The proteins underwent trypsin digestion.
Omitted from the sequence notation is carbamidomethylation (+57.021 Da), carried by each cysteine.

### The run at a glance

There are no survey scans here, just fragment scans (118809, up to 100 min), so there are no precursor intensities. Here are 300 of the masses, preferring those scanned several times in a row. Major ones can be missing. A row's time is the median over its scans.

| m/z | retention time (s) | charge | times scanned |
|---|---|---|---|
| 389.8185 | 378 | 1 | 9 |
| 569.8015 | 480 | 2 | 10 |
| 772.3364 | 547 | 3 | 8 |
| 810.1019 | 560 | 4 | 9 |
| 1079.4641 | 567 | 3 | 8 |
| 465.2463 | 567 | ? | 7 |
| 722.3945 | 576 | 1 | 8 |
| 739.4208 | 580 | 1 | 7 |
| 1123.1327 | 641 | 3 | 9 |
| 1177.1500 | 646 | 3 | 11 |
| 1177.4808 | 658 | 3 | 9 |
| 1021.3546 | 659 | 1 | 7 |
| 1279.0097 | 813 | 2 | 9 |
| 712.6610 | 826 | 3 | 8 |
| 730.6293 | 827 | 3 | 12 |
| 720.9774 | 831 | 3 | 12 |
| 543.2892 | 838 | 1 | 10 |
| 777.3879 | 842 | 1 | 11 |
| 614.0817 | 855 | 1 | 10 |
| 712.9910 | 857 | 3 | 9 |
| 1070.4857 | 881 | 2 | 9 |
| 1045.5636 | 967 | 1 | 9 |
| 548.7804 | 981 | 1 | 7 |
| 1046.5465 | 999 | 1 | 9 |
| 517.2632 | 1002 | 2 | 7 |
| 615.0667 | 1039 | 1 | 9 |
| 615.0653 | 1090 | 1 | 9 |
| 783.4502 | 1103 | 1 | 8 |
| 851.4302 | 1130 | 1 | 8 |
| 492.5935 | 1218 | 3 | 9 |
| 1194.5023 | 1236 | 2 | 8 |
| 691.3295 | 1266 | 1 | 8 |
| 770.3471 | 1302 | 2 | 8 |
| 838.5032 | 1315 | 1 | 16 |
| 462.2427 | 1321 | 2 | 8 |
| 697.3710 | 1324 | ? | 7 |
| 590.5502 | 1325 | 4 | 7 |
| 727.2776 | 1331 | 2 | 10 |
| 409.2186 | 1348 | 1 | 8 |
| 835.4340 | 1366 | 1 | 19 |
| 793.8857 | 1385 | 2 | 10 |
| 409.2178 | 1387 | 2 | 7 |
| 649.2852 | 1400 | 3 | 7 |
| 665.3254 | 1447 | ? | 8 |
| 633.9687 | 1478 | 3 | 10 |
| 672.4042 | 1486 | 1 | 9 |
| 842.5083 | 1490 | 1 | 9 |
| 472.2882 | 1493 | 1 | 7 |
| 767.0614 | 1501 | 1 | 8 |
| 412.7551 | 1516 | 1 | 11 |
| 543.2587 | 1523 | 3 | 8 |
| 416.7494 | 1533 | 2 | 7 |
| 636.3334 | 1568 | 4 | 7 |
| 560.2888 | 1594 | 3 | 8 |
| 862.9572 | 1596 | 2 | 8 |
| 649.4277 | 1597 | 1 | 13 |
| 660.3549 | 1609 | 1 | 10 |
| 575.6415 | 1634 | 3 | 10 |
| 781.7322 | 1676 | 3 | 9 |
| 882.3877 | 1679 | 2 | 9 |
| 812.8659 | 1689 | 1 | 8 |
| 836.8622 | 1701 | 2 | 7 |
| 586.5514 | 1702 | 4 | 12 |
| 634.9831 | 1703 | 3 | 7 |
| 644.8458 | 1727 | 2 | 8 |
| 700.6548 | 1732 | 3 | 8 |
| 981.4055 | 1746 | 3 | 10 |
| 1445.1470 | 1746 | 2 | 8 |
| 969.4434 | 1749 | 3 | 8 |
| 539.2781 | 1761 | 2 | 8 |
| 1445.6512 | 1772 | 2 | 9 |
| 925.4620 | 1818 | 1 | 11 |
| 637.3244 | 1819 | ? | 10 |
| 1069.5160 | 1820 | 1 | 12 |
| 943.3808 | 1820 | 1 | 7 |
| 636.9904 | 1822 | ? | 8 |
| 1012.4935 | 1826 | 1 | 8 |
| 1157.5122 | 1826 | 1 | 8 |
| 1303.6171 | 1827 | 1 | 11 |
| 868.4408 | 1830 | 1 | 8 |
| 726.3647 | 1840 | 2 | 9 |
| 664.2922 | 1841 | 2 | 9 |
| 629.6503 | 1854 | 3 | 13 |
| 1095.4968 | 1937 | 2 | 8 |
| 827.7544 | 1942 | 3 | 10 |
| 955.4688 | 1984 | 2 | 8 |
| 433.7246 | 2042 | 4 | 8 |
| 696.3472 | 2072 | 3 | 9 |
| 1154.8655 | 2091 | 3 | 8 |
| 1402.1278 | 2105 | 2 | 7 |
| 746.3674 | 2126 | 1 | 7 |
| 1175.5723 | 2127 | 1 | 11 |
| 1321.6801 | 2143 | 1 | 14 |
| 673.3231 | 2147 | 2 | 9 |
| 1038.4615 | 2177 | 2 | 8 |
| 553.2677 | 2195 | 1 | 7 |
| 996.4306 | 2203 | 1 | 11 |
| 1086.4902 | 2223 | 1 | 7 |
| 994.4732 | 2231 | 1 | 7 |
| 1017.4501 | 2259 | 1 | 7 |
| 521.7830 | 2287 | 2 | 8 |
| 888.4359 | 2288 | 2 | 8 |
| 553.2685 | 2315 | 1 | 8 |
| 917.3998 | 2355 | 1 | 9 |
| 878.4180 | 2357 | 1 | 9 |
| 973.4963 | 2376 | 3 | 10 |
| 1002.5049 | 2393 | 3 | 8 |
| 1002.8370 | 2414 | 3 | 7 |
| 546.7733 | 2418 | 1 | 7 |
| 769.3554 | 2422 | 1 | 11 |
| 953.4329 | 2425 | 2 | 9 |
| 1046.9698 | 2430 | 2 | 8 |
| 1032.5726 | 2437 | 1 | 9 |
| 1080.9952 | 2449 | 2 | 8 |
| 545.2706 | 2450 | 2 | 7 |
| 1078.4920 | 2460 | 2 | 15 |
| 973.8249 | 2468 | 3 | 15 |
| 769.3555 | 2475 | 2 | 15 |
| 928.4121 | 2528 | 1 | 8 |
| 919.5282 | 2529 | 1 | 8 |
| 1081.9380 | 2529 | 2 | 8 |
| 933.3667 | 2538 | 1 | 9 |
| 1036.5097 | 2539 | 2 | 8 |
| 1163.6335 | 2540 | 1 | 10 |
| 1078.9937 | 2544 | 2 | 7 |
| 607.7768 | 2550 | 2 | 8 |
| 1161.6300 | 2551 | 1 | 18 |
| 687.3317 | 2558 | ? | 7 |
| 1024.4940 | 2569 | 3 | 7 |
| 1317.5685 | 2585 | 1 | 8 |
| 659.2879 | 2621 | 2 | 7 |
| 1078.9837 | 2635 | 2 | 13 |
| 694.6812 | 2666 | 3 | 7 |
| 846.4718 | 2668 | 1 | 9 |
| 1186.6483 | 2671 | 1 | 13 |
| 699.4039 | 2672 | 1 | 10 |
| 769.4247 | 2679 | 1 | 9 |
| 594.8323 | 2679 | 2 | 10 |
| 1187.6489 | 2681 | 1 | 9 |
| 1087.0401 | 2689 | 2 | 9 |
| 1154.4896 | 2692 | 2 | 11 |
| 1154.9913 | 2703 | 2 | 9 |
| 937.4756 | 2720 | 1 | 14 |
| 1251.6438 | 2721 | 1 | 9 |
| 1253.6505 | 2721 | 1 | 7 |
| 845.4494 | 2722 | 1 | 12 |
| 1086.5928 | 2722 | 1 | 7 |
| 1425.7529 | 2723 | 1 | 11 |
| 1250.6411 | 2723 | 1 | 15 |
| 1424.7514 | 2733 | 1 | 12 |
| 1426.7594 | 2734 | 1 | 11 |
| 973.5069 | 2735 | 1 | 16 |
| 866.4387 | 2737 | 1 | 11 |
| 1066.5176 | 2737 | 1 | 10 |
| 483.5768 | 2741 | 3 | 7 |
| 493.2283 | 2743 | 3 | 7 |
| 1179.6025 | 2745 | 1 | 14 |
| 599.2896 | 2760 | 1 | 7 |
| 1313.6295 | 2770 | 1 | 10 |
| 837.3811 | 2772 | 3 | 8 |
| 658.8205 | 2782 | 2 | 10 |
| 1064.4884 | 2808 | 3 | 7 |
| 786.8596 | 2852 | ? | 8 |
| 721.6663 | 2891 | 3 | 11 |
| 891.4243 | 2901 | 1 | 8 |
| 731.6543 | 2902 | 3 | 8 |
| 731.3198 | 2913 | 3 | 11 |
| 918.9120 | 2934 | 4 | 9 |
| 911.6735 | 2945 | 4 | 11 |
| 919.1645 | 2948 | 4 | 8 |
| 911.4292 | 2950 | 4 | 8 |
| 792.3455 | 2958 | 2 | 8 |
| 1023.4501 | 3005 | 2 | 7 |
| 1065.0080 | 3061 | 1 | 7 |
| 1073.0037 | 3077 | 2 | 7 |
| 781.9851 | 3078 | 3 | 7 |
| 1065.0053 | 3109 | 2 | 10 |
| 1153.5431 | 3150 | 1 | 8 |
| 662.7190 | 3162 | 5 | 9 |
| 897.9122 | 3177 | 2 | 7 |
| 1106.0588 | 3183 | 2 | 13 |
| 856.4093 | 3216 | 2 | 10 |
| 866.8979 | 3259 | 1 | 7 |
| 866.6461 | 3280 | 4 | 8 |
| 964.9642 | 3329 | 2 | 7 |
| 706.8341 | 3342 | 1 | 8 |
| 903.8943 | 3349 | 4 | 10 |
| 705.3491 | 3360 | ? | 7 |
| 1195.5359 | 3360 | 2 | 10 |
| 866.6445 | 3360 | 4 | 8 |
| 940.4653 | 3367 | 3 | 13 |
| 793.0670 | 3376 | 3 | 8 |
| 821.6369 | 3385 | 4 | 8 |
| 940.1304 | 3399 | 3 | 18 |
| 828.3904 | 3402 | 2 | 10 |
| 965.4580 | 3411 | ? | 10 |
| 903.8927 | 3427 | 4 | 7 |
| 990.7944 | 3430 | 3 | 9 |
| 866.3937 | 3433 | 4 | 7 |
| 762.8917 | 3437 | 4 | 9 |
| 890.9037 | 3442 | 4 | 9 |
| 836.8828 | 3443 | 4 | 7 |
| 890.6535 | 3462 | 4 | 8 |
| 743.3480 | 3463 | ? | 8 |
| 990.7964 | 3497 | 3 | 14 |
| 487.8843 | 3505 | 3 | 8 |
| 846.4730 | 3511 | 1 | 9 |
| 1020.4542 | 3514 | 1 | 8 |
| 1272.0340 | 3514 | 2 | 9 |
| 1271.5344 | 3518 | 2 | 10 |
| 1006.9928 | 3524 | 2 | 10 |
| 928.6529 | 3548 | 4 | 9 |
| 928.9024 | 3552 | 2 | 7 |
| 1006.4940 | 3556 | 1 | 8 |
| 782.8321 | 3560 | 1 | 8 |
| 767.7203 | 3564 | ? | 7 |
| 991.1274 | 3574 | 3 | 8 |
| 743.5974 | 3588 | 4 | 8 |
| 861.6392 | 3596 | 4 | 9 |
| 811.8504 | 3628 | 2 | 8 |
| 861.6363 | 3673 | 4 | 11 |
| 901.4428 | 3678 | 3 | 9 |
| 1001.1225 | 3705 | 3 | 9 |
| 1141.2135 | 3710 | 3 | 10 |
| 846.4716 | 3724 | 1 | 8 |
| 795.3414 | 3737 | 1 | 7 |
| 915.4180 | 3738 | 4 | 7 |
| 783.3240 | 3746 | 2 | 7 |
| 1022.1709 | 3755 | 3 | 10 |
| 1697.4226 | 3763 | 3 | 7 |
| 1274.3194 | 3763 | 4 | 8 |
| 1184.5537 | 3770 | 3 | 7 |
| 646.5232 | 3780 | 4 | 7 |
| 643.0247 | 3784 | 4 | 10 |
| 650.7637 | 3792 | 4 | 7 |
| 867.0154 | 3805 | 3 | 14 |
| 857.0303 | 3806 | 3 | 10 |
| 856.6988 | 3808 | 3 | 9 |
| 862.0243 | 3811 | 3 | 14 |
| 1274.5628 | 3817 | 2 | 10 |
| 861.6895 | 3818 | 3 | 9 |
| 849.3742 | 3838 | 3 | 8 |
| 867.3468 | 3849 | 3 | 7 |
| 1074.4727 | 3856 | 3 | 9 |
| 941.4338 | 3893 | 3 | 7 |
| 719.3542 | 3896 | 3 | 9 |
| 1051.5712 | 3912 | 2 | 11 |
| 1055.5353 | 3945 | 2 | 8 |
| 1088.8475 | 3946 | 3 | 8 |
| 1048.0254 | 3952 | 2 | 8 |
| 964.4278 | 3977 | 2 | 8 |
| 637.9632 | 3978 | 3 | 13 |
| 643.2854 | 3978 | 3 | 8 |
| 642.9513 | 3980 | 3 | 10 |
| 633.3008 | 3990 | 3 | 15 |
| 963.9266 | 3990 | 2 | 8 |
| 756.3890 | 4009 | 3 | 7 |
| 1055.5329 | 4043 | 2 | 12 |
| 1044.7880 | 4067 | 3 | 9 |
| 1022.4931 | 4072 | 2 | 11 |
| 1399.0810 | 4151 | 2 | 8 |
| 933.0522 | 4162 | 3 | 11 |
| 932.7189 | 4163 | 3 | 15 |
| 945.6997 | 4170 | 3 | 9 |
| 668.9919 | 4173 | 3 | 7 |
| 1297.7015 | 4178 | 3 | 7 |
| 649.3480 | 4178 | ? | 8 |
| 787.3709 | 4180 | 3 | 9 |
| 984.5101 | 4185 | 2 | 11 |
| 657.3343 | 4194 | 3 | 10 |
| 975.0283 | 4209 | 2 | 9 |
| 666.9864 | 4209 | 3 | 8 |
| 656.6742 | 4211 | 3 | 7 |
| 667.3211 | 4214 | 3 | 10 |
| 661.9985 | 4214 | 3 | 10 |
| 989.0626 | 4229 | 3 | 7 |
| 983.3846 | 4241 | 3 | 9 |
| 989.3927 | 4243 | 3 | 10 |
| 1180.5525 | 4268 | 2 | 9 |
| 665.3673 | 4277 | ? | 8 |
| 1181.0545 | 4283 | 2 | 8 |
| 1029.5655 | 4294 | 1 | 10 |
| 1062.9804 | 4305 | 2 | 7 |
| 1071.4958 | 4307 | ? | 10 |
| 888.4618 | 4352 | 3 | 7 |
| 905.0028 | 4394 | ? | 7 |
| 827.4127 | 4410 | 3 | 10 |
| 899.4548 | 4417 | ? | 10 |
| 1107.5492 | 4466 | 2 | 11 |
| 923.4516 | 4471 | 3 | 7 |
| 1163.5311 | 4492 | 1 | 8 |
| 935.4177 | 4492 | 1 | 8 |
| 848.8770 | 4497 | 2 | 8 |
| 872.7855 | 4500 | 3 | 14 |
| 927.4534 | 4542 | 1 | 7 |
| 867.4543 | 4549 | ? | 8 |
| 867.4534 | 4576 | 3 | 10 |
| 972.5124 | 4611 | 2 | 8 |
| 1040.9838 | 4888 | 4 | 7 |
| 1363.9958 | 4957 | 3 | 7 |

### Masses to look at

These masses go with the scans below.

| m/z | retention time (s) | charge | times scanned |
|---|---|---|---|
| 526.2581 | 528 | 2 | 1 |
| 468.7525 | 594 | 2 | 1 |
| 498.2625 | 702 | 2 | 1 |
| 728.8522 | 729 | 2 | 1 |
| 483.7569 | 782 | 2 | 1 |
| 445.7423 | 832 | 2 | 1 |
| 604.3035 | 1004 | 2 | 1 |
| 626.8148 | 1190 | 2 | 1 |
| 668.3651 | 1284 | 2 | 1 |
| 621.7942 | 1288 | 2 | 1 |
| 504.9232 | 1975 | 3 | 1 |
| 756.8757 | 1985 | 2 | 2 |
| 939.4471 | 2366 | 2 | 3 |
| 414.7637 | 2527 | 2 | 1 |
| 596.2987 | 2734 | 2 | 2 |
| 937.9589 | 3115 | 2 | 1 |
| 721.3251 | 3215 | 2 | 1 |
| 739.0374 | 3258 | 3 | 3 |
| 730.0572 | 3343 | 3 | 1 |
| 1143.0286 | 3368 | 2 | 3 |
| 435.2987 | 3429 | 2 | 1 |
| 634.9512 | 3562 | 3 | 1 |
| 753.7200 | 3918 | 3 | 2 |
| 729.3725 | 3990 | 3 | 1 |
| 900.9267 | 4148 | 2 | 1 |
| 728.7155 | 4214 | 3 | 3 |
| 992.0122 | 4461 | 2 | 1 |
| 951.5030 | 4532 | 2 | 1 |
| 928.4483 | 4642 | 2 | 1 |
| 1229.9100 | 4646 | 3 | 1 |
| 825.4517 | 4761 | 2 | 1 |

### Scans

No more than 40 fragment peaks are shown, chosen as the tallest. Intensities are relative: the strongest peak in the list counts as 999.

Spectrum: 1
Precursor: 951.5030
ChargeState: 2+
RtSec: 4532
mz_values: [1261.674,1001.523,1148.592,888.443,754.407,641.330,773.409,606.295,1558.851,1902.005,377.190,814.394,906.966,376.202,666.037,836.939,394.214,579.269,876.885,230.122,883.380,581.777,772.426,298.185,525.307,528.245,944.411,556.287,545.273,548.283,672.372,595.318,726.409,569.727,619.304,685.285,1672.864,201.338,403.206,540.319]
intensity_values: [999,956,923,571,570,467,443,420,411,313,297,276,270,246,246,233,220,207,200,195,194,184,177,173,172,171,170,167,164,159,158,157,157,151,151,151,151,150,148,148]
Ion assignments: 773.409 -> y7 | 888.443 -> y8 | 1001.523 -> y9 | 1148.592 -> y10 | 1261.674 -> y11 | 1558.851 -> y14 | 1672.864 -> y15 | 836.939 -> y15^2 | 528.245 -> b5 | 641.330 -> b6 | 754.407 -> b7 | 726.409 -> a7
Match: TQNPSIIFIDEIDAIGR, 99%

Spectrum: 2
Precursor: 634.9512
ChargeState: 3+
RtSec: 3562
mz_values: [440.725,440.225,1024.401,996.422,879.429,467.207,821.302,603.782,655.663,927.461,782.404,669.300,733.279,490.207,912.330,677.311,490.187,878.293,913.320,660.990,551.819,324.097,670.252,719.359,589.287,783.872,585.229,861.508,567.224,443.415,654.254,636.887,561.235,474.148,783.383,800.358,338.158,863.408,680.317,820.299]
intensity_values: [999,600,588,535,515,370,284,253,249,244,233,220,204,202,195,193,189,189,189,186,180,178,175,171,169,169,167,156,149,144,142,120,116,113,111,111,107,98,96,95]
Ion assignments: 669.300 -> y5 | 879.429 -> y7 | 440.225 -> y7^2 | 1024.401 -> b9 | 561.235 -> b10^2 | 733.279 -> b7-H2O | 567.224 -> int(YKDC)
Match: GDGDYKDCIPLFESMR, 60%

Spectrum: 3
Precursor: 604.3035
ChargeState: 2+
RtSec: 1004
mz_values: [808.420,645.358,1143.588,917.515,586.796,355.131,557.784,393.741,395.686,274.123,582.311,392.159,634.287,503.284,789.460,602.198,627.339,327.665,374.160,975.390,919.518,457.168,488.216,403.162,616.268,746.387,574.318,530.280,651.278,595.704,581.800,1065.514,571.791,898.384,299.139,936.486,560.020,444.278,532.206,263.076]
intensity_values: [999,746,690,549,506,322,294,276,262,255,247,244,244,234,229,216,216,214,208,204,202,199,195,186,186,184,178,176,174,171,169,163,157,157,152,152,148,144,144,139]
Ion assignments: 503.284 -> y4 | 574.318 -> y5 | 645.358 -> y6 | 808.420 -> y7 | 936.486 -> y8 | 1065.514 -> y9 | 634.287 -> b6 | 627.339 -> y6-H2O | 616.268 -> b6-H2O
Match: AAEQYAADLQK, 99%

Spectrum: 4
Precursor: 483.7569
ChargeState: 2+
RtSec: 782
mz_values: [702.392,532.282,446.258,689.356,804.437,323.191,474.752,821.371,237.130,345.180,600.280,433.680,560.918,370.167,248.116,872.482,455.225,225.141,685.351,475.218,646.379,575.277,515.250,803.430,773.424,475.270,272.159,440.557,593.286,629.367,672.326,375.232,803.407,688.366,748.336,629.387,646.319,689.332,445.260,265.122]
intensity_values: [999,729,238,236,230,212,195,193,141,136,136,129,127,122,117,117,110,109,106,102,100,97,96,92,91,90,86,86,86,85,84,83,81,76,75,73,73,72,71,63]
Ion assignments: 445.260 -> y4 | 532.282 -> y5 | 323.191 -> y6^2 | 702.392 -> y7 | 803.430 -> y8 | 265.122 -> b2 | 593.286 -> b6 | 515.250 -> y5-NH3 | 685.351 -> y7-NH3 | 575.277 -> b6-H2O | 646.319 -> b7-H2O | 474.752 -> precursor-H2O^2 | 272.159 -> int(TGL)
Match: YTGLSAAQR, 99%

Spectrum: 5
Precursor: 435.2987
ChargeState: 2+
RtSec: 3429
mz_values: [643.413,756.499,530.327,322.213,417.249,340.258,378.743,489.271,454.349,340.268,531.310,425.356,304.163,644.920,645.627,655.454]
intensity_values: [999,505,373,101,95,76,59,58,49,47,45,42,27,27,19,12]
Ion assignments: 304.163 -> y2 | 417.249 -> y3 | 530.327 -> y4 | 643.413 -> y5 | 322.213 -> y5^2 | 756.499 -> y6 | 340.258 -> b3
Match: ILILLER, 98%

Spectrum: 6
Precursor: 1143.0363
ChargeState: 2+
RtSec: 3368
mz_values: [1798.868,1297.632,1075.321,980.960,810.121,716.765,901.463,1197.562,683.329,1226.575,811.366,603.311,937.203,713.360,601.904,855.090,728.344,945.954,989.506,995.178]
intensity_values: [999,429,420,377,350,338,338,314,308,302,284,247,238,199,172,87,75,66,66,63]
Ion assignments: no ion series assigned
Match: no confident match

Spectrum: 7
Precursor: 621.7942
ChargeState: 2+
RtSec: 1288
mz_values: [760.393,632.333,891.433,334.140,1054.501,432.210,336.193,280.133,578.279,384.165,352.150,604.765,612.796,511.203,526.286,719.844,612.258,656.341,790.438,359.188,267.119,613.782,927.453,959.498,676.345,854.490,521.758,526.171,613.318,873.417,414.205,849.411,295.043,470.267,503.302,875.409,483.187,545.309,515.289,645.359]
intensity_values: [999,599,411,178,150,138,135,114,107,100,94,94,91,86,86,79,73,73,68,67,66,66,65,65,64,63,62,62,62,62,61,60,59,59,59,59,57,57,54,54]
Ion assignments: 545.309 -> y4 | 632.333 -> y5 | 760.393 -> y6 | 891.433 -> y7 | 1054.501 -> y8 | 578.279 -> y9^2 | 352.150 -> b3 | 483.187 -> b4 | 414.205 -> y3-H2O | 873.417 -> y7-H2O | 334.140 -> b3-H2O | 612.796 -> precursor-H2O^2
Match: STYMQSLQER, 99%

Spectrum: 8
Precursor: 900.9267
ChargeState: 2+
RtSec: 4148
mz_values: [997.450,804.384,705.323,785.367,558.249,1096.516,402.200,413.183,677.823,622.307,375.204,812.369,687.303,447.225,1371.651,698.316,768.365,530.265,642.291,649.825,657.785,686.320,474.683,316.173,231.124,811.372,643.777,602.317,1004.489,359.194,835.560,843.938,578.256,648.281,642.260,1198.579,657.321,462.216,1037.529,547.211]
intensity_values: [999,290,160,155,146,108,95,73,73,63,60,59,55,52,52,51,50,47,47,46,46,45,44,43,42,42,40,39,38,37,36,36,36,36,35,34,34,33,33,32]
Ion assignments: 622.307 -> y4 | 785.367 -> y5 | 997.450 -> y7 | 1096.516 -> y8 | 1371.651 -> y10 | 686.320 -> y10^2 | 558.249 -> b6 | 705.323 -> b7 | 804.384 -> b8 | 687.303 -> b7-H2O | 375.204 -> int(VQF)
Match: SAGDVQFVPDYNWFR, 90%

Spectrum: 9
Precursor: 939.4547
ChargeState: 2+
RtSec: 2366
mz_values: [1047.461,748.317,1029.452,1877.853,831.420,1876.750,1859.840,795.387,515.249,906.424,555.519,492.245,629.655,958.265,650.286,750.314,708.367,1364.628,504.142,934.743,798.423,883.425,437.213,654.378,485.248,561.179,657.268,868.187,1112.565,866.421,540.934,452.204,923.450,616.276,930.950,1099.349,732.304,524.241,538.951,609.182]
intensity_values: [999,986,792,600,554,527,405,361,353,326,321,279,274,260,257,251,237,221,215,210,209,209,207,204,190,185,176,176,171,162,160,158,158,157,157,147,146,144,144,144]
Ion assignments: no ion series assigned
Match: unknown

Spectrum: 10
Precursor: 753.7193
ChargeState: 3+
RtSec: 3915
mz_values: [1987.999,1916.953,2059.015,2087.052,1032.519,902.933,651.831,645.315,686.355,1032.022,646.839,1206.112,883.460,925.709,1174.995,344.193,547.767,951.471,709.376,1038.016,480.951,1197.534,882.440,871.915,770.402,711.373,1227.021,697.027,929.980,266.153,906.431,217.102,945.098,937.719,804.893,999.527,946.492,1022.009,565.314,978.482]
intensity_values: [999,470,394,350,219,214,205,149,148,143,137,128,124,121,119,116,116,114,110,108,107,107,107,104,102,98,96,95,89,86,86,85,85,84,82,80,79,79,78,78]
Ion assignments: no ion series assigned
Match: not identified

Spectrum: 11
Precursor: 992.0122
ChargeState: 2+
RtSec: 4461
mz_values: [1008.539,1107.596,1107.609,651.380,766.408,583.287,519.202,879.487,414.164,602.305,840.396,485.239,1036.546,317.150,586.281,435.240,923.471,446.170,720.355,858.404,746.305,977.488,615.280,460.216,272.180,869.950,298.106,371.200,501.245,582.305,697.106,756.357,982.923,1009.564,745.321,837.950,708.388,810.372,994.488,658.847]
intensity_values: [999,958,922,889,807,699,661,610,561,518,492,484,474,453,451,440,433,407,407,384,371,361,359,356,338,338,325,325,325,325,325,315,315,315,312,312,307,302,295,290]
Ion assignments: 651.380 -> y5 | 766.408 -> y6 | 879.487 -> y7 | 1008.539 -> y8 | 1107.609 -> y9 | 869.950 -> y15^2 | 460.216 -> b4 | 745.321 -> b7-H2O | 746.305 -> b7-NH3 | 858.404 -> b8-H2O
Match: MINTSESIVELDSILYR, 90%

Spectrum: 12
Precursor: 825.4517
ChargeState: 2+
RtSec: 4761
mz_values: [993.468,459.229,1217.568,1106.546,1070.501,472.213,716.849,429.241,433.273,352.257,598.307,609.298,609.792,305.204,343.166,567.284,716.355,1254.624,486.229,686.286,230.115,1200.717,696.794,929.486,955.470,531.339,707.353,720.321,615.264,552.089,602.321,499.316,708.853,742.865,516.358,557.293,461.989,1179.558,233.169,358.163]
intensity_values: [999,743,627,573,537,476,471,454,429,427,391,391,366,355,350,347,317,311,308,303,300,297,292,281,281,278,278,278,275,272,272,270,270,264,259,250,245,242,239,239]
Ion assignments: 993.468 -> y9 | 1106.546 -> y10
Match: GLLLFIDEADAFLGR, 60%

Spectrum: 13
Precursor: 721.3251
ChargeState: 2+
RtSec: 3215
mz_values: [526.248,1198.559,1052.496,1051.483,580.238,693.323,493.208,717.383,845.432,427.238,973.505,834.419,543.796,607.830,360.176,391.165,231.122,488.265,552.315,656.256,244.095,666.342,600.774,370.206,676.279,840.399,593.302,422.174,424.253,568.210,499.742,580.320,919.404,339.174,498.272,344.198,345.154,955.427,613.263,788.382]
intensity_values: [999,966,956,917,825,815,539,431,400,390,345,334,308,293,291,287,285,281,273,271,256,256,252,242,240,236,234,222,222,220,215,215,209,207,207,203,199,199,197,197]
Ion assignments: 422.174 -> y3 | 493.208 -> y4 | 580.238 -> y5 | 693.323 -> y6 | 840.399 -> y7 | 1051.483 -> y9 | 526.248 -> y9^2 | 1198.559 -> y10 | 244.095 -> b2 | 391.165 -> b3
Match: ENFPNFLSACDK, 95%

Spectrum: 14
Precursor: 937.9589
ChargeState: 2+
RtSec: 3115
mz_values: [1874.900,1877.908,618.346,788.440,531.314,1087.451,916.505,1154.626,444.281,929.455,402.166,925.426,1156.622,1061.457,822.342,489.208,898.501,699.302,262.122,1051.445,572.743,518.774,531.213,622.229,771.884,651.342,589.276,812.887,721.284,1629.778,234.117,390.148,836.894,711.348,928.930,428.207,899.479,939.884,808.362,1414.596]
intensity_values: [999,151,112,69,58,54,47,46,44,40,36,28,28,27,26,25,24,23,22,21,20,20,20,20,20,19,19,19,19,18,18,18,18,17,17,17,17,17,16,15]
Ion assignments: 788.440 -> y7 | 916.505 -> y8 | 402.166 -> b5 | 531.213 -> b6 | 1087.451 -> b12 | 898.501 -> y8-H2O | 899.479 -> y8-NH3 | 928.930 -> precursor-H2O^2 | 929.455 -> precursor-NH3^2 | 1874.900 -> precursor
Match: SGAGEEQAAASQTAINELK, 60%

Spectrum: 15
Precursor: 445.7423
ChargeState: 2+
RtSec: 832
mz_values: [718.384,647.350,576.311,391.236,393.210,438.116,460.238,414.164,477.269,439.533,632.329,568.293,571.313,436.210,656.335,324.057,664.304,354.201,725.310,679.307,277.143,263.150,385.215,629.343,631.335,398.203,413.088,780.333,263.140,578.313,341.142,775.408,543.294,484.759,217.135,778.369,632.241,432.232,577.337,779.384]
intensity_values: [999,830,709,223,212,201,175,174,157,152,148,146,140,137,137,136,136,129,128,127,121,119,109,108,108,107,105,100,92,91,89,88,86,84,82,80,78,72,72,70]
Ion assignments: 263.140 -> y2 | 391.236 -> y3 | 576.311 -> y5 | 647.350 -> y6 | 718.384 -> y7 | 354.201 -> b8-H2O^2
Match: ATAAGQKPF, 99%

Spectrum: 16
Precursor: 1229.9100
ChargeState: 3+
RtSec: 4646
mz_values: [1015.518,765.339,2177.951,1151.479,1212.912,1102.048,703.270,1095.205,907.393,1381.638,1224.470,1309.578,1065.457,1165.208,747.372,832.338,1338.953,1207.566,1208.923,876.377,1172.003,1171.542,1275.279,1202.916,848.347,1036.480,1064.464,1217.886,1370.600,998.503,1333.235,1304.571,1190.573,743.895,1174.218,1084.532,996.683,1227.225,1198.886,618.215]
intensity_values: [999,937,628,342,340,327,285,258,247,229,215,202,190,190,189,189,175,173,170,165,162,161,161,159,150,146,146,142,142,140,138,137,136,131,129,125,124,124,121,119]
Ion assignments: 765.339 -> y6 | 1064.464 -> y9 | 1151.479 -> y10 | 2177.951 -> y19 | 1015.518 -> b9 | 876.377 -> y7-NH3 | 998.503 -> b9-NH3 | 747.372 -> b13-NH3^2
Match: NQVSLTCLVKGFYPSDIAVEWESNGQPEN[Deamidated]NYK, 25% / NQVSLTCLVKGFYPSDIAVEWESNGQPENN[Deamidated]YK, 25%
These differ only in where the modification sits.

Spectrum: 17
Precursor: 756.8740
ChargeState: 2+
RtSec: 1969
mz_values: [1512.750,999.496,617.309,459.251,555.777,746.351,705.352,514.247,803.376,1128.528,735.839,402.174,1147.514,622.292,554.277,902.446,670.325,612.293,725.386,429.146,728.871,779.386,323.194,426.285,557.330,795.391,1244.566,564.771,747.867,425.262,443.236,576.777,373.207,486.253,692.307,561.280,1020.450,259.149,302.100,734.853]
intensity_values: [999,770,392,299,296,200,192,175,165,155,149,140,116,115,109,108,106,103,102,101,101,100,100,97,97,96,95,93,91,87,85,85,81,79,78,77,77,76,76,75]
Ion assignments: 459.251 -> y3 | 617.309 -> y5 | 746.351 -> y6 | 803.376 -> y7 | 902.446 -> y8 | 999.496 -> y9 | 1128.528 -> y10 | 564.771 -> y10^2 | 622.292 -> y11^2 | 514.247 -> b5 | 555.777 -> y10-H2O^2 | 670.325 -> y12-NH3^2 | 486.253 -> a5 | 747.867 -> precursor-H2O^2
Match: GVLDEPVGEGTHFR, 99%

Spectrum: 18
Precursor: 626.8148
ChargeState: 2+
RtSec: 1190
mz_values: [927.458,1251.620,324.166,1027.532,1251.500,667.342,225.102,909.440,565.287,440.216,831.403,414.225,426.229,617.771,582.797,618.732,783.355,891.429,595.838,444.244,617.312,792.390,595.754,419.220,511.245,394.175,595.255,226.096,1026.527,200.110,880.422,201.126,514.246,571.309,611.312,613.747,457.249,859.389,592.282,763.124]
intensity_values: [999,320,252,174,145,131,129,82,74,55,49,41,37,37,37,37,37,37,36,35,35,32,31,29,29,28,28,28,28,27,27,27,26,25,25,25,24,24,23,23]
Ion assignments: 419.220 -> y5 | 667.342 -> y7 | 927.458 -> y9 | 891.429 -> b8 | 909.440 -> y9-H2O | 201.126 -> a2
Match: EVPPYTFGGGTK, 90%

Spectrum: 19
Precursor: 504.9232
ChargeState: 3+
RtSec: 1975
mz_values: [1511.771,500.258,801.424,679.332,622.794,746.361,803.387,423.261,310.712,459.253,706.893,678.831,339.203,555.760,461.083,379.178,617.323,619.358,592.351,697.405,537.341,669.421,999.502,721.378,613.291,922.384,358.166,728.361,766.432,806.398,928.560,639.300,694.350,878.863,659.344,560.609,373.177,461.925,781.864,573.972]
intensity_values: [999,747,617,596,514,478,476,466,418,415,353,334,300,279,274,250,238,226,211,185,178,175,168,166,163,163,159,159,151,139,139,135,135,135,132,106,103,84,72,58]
The same neutral mass as scan 17, in a different charge state and at about the same time. Recurring here: that scan's y3, y5, y6, y7 and y9.
Ion assignments: 459.253 -> y3 | 617.323 -> y5 | 746.361 -> y6 | 803.387 -> y7 | 999.502 -> y9 | 500.258 -> y9^2 | 678.831 -> y12^2 | 728.361 -> y13^2 | 555.760 -> y10-H2O^2 | 613.291 -> y11-H2O^2 | 358.166 -> int(LDE)
Match: GVLDEPVGEGTHFR, 99%

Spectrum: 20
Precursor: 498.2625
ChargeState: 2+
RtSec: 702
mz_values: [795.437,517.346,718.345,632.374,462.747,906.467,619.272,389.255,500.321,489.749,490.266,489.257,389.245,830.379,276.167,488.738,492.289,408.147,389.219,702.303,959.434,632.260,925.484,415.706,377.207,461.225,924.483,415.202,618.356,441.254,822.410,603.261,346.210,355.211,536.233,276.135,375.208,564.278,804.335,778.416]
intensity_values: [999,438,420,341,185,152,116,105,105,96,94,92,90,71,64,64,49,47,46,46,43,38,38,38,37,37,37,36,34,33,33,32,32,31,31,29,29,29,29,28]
Ion assignments: 276.167 -> y2 | 389.255 -> y3 | 517.346 -> y4 | 632.374 -> y5 | 795.437 -> y6 | 924.483 -> y7 | 462.747 -> y7^2 | 500.321 -> y4-NH3 | 778.416 -> y6-NH3 | 389.219 -> y6-H2O^2 | 906.467 -> y7-H2O | 489.257 -> precursor-H2O^2 | 489.749 -> precursor-NH3^2 | 536.233 -> int(EYDK) | 925.484 -> y7 M+1
Match: AEYDKLTR, 99%

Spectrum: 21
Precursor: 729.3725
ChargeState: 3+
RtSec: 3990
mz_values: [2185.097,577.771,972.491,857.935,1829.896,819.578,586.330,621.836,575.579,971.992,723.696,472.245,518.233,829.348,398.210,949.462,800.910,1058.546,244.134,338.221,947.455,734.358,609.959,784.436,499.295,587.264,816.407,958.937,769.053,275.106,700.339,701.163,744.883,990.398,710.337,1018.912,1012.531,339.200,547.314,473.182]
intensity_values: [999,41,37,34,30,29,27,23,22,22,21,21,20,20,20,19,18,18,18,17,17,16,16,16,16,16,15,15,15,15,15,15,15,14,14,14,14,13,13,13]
Ion assignments: 1058.546 -> y9 | 586.330 -> y10^2 | 621.836 -> y11^2 | 857.935 -> y15^2 | 1829.896 -> y16 | 971.992 -> y17^2 | 244.134 -> b2 | 472.245 -> b4 | 587.264 -> b5 | 700.339 -> b6 | 784.436 -> y7-H2O | 339.200 -> b3-H2O | 723.696 -> precursor-NH3^3 | 972.491 -> y17^2 M+1
Match: N[Deamidated]KLN[Deamidated]DLEDALQQAKEDLAR, 85%

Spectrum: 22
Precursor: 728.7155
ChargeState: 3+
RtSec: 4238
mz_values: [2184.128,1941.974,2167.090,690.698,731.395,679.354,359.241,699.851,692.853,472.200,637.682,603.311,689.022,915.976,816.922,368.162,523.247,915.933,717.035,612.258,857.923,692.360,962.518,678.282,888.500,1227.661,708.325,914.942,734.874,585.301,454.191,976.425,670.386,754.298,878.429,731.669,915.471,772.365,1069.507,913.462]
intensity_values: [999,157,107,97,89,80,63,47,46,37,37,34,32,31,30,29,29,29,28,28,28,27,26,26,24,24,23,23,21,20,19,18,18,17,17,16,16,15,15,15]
Ion assignments: 359.241 -> y3 | 603.311 -> y5 | 731.395 -> y6 | 679.354 -> y12^2 | 857.923 -> y15^2 | 914.942 -> y16^2 | 1941.974 -> y17 | 690.698 -> y18^3 | 585.301 -> b5 | 913.462 -> b16^2 | 734.874 -> y13-H2O^2 | 2184.128 -> precursor | 472.200 -> int(NDLE)
Match: NKLNDLEDALQQAKEDLAR, 90%

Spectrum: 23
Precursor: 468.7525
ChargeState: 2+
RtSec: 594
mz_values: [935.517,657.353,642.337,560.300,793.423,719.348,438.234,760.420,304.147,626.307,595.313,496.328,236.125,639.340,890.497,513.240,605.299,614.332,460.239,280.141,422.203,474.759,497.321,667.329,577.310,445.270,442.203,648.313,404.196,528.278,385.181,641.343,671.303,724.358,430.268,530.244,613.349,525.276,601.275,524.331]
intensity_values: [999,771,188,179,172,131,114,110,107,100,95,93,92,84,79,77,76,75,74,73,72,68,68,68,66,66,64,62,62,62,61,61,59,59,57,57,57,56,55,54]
Ion assignments: 445.270 -> y4 | 560.300 -> y5 | 657.353 -> y6 | 280.141 -> b3 | 605.299 -> b6 | 719.348 -> b7 | 639.340 -> y6-H2O | 577.310 -> a6 | 460.239 -> precursor-NH3^2
Match: AAHPDLNAK, 99%

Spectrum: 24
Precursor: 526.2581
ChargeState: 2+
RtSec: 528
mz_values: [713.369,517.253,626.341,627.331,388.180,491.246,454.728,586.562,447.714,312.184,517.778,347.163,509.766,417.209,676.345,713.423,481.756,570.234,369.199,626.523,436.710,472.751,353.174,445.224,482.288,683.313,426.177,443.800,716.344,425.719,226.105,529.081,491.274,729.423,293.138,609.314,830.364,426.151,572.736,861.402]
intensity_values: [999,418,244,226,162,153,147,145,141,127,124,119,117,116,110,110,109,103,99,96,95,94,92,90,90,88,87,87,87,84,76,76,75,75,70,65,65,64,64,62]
Ion assignments: 312.184 -> y2 | 369.199 -> y3 | 482.288 -> y4 | 626.341 -> y6 | 713.369 -> y7 | 425.719 -> y8^2 | 426.177 -> b5 | 570.234 -> b7 | 683.313 -> b8 | 609.314 -> y6-NH3 | 417.209 -> y8-NH3^2 | 445.224 -> y9-H2O^2 | 517.253 -> precursor-H2O^2
Match: GSGHSSGLGHR, 99%

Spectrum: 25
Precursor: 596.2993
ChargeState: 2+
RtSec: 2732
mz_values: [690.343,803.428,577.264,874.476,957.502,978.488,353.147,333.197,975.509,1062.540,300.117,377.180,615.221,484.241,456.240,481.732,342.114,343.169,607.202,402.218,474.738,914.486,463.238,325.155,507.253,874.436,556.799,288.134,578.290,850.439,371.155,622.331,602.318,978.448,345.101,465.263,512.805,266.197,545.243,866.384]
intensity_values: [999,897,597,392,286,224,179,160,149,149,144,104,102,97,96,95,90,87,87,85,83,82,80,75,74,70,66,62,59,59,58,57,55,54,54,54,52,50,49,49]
Ion assignments: 333.197 -> y2 | 577.264 -> y4 | 690.343 -> y5 | 803.428 -> y6 | 402.218 -> y6^2 | 874.476 -> y7 | 975.509 -> y8 | 1062.540 -> y9 | 957.502 -> y8-H2O | 300.117 -> b3-H2O | 371.155 -> b4-H2O | 484.241 -> b5-H2O
Match: ESTALLDEWK, 99%

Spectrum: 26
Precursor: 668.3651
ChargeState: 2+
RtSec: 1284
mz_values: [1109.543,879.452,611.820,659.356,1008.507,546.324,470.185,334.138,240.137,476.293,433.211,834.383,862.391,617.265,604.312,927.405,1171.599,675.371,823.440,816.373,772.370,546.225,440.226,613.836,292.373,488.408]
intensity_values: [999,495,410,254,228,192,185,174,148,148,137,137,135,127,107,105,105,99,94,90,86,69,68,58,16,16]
Ion assignments: 546.324 -> y5 | 675.371 -> y6 | 879.452 -> y8 | 440.226 -> y8^2 | 1008.507 -> y9 | 1109.543 -> y10 | 611.820 -> y11^2 | 1171.599 -> b11-H2O | 659.356 -> precursor-H2O^2 | 334.138 -> int(EGF)
Match: IITEGFEAAKEK, 99%

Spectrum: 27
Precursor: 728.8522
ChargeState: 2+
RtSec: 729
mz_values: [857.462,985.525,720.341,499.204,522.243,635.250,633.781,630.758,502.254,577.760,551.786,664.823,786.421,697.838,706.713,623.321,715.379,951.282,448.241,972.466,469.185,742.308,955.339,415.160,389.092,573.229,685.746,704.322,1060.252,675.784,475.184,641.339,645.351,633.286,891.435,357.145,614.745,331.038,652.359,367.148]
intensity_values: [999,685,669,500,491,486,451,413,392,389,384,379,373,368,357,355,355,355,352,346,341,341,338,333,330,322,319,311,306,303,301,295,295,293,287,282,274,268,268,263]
Ion assignments: 715.379 -> y9 | 786.421 -> y10 | 857.462 -> y11 | 985.525 -> y13 | 664.823 -> y18^2 | 415.160 -> b6 | 742.308 -> b11 | 720.341 -> precursor-NH3^2
Match: GAGDGGGGAAAAGGAIGGGR, 90%

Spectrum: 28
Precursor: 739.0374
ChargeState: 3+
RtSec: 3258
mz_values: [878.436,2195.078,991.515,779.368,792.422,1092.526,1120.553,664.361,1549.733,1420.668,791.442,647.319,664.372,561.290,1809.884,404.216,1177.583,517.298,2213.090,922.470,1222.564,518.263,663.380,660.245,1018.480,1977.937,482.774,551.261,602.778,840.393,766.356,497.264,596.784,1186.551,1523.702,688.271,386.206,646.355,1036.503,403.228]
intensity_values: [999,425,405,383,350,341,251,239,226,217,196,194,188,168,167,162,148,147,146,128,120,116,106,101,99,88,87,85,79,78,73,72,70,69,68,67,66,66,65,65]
Ion assignments: 403.228 -> y3 | 779.368 -> b6 | 602.778 -> b10^2 | 386.206 -> y3-NH3 | 561.290 -> y9-H2O^2 | 1186.551 -> b10-H2O
Match: RDHPCLQAPELDEHLVER as its M+1 isotope, 35% / VAAASRNHNFNTARHWSM[Oxidation]K as its M+1 isotope, 20%
Another sequence also explains some of the peaks.

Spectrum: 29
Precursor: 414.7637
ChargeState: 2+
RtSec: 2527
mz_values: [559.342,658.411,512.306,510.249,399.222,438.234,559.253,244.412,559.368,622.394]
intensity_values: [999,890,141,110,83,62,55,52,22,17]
Ion assignments: 559.342 -> y5 | 658.411 -> y6 | 399.222 -> b4 | 512.306 -> b5
Match: GIVEIAVK, 50% / GLVELAVK, 50%
Leucine and isoleucine cannot be told apart here.

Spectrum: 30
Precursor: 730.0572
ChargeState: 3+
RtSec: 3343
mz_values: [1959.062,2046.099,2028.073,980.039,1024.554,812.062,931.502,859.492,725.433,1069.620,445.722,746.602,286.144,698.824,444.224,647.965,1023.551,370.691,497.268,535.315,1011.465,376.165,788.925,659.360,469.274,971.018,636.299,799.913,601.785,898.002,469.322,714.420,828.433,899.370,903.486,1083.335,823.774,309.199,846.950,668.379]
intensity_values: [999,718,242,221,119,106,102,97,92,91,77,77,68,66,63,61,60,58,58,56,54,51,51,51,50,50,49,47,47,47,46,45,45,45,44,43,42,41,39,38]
Ion assignments: 859.492 -> y8 | 1069.620 -> y10 | 535.315 -> y10^2 | 788.925 -> y14^2 | 931.502 -> y17^2 | 1959.062 -> y18 | 980.039 -> y18^2 | 2046.099 -> y19 | 1023.551 -> y19^2 | 497.268 -> b6 | 659.360 -> y12-NH3^2 | 971.018 -> y18-H2O^2 | 2028.073 -> y19-H2O | 469.274 -> a6
Match: AASPGLDELQHPLLGEQATLK, 90%

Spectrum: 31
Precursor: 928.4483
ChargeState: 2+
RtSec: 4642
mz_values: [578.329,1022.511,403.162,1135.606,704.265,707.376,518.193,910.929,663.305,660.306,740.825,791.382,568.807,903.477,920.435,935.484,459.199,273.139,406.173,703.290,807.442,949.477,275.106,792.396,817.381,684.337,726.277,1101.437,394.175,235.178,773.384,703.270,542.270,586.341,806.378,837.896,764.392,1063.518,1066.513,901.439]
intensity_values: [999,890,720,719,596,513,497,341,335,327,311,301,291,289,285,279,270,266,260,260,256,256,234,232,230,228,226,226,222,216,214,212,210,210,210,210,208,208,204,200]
Ion assignments: 578.329 -> y6 | 707.376 -> y7 | 935.484 -> y9 | 1022.511 -> y10 | 1135.606 -> y11 | 773.384 -> y14-H2O^2 | 275.106 -> b2-H2O | 403.162 -> b3-H2O | 518.193 -> b4-NH3 | 703.290 -> b5-H2O | 704.265 -> b5-NH3 | 406.173 -> int(YQN) | 542.270 -> int(QNWL)
Match: EYQNWLSEVEAFVGGK, 90%

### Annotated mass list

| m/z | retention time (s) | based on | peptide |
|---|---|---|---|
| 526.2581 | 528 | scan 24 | GSGHSSGLGHR |
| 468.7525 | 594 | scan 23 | AAHPDLNAK |
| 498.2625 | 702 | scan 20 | AEYDKLTR |
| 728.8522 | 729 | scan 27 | GAGDGGGGAAAAGGAIGGGR |
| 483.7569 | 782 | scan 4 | YTGLSAAQR |
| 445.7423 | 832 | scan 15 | ATAAGQKPF |
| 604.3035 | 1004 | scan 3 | AAEQYAADLQK |
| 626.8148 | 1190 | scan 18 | EVPPYTFGGGTK |
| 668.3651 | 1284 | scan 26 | IITEGFEAAKEK |
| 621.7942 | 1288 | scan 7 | STYMQSLQER |
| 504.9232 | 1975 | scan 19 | GVLDEPVGEGTHFR |
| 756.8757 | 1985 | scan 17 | GVLDEPVGEGTHFR |
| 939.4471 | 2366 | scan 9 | no label |
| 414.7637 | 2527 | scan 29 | GIVEIAVK (I or L uncertain) |
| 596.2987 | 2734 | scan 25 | ESTALLDEWK |
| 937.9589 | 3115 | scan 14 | SGAGEEQAAASQTAINELK (uncertain) |
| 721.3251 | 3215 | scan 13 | ENFPNFLSACDK |
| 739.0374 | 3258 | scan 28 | RDHPCLQAPELDEHLVER as its M+1 isotope (only a guess) |
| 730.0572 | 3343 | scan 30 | AASPGLDELQHPLLGEQATLK |
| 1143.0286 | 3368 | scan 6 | no label |
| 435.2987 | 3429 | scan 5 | ILILLER |
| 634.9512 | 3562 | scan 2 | GDGDYKDCIPLFESMR (uncertain) |
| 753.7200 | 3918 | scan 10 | no label |
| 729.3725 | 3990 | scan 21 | N[Deamidated]KLN[Deamidated]DLEDALQQAKEDLAR |
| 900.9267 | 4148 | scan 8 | SAGDVQFVPDYNWFR |
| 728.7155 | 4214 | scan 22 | NKLNDLEDALQQAKEDLAR |
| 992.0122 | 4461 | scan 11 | MINTSESIVELDSILYR |
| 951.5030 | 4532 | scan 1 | TQNPSIIFIDEIDAIGR |
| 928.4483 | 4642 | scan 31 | EYQNWLSEVEAFVGGK |
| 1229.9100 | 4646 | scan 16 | NQVSLTCLVKGFYPSDIAVEWESNGQPEN[Deamidated]NYK (only a guess) |
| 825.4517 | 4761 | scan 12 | GLLLFIDEADAFLGR (uncertain) |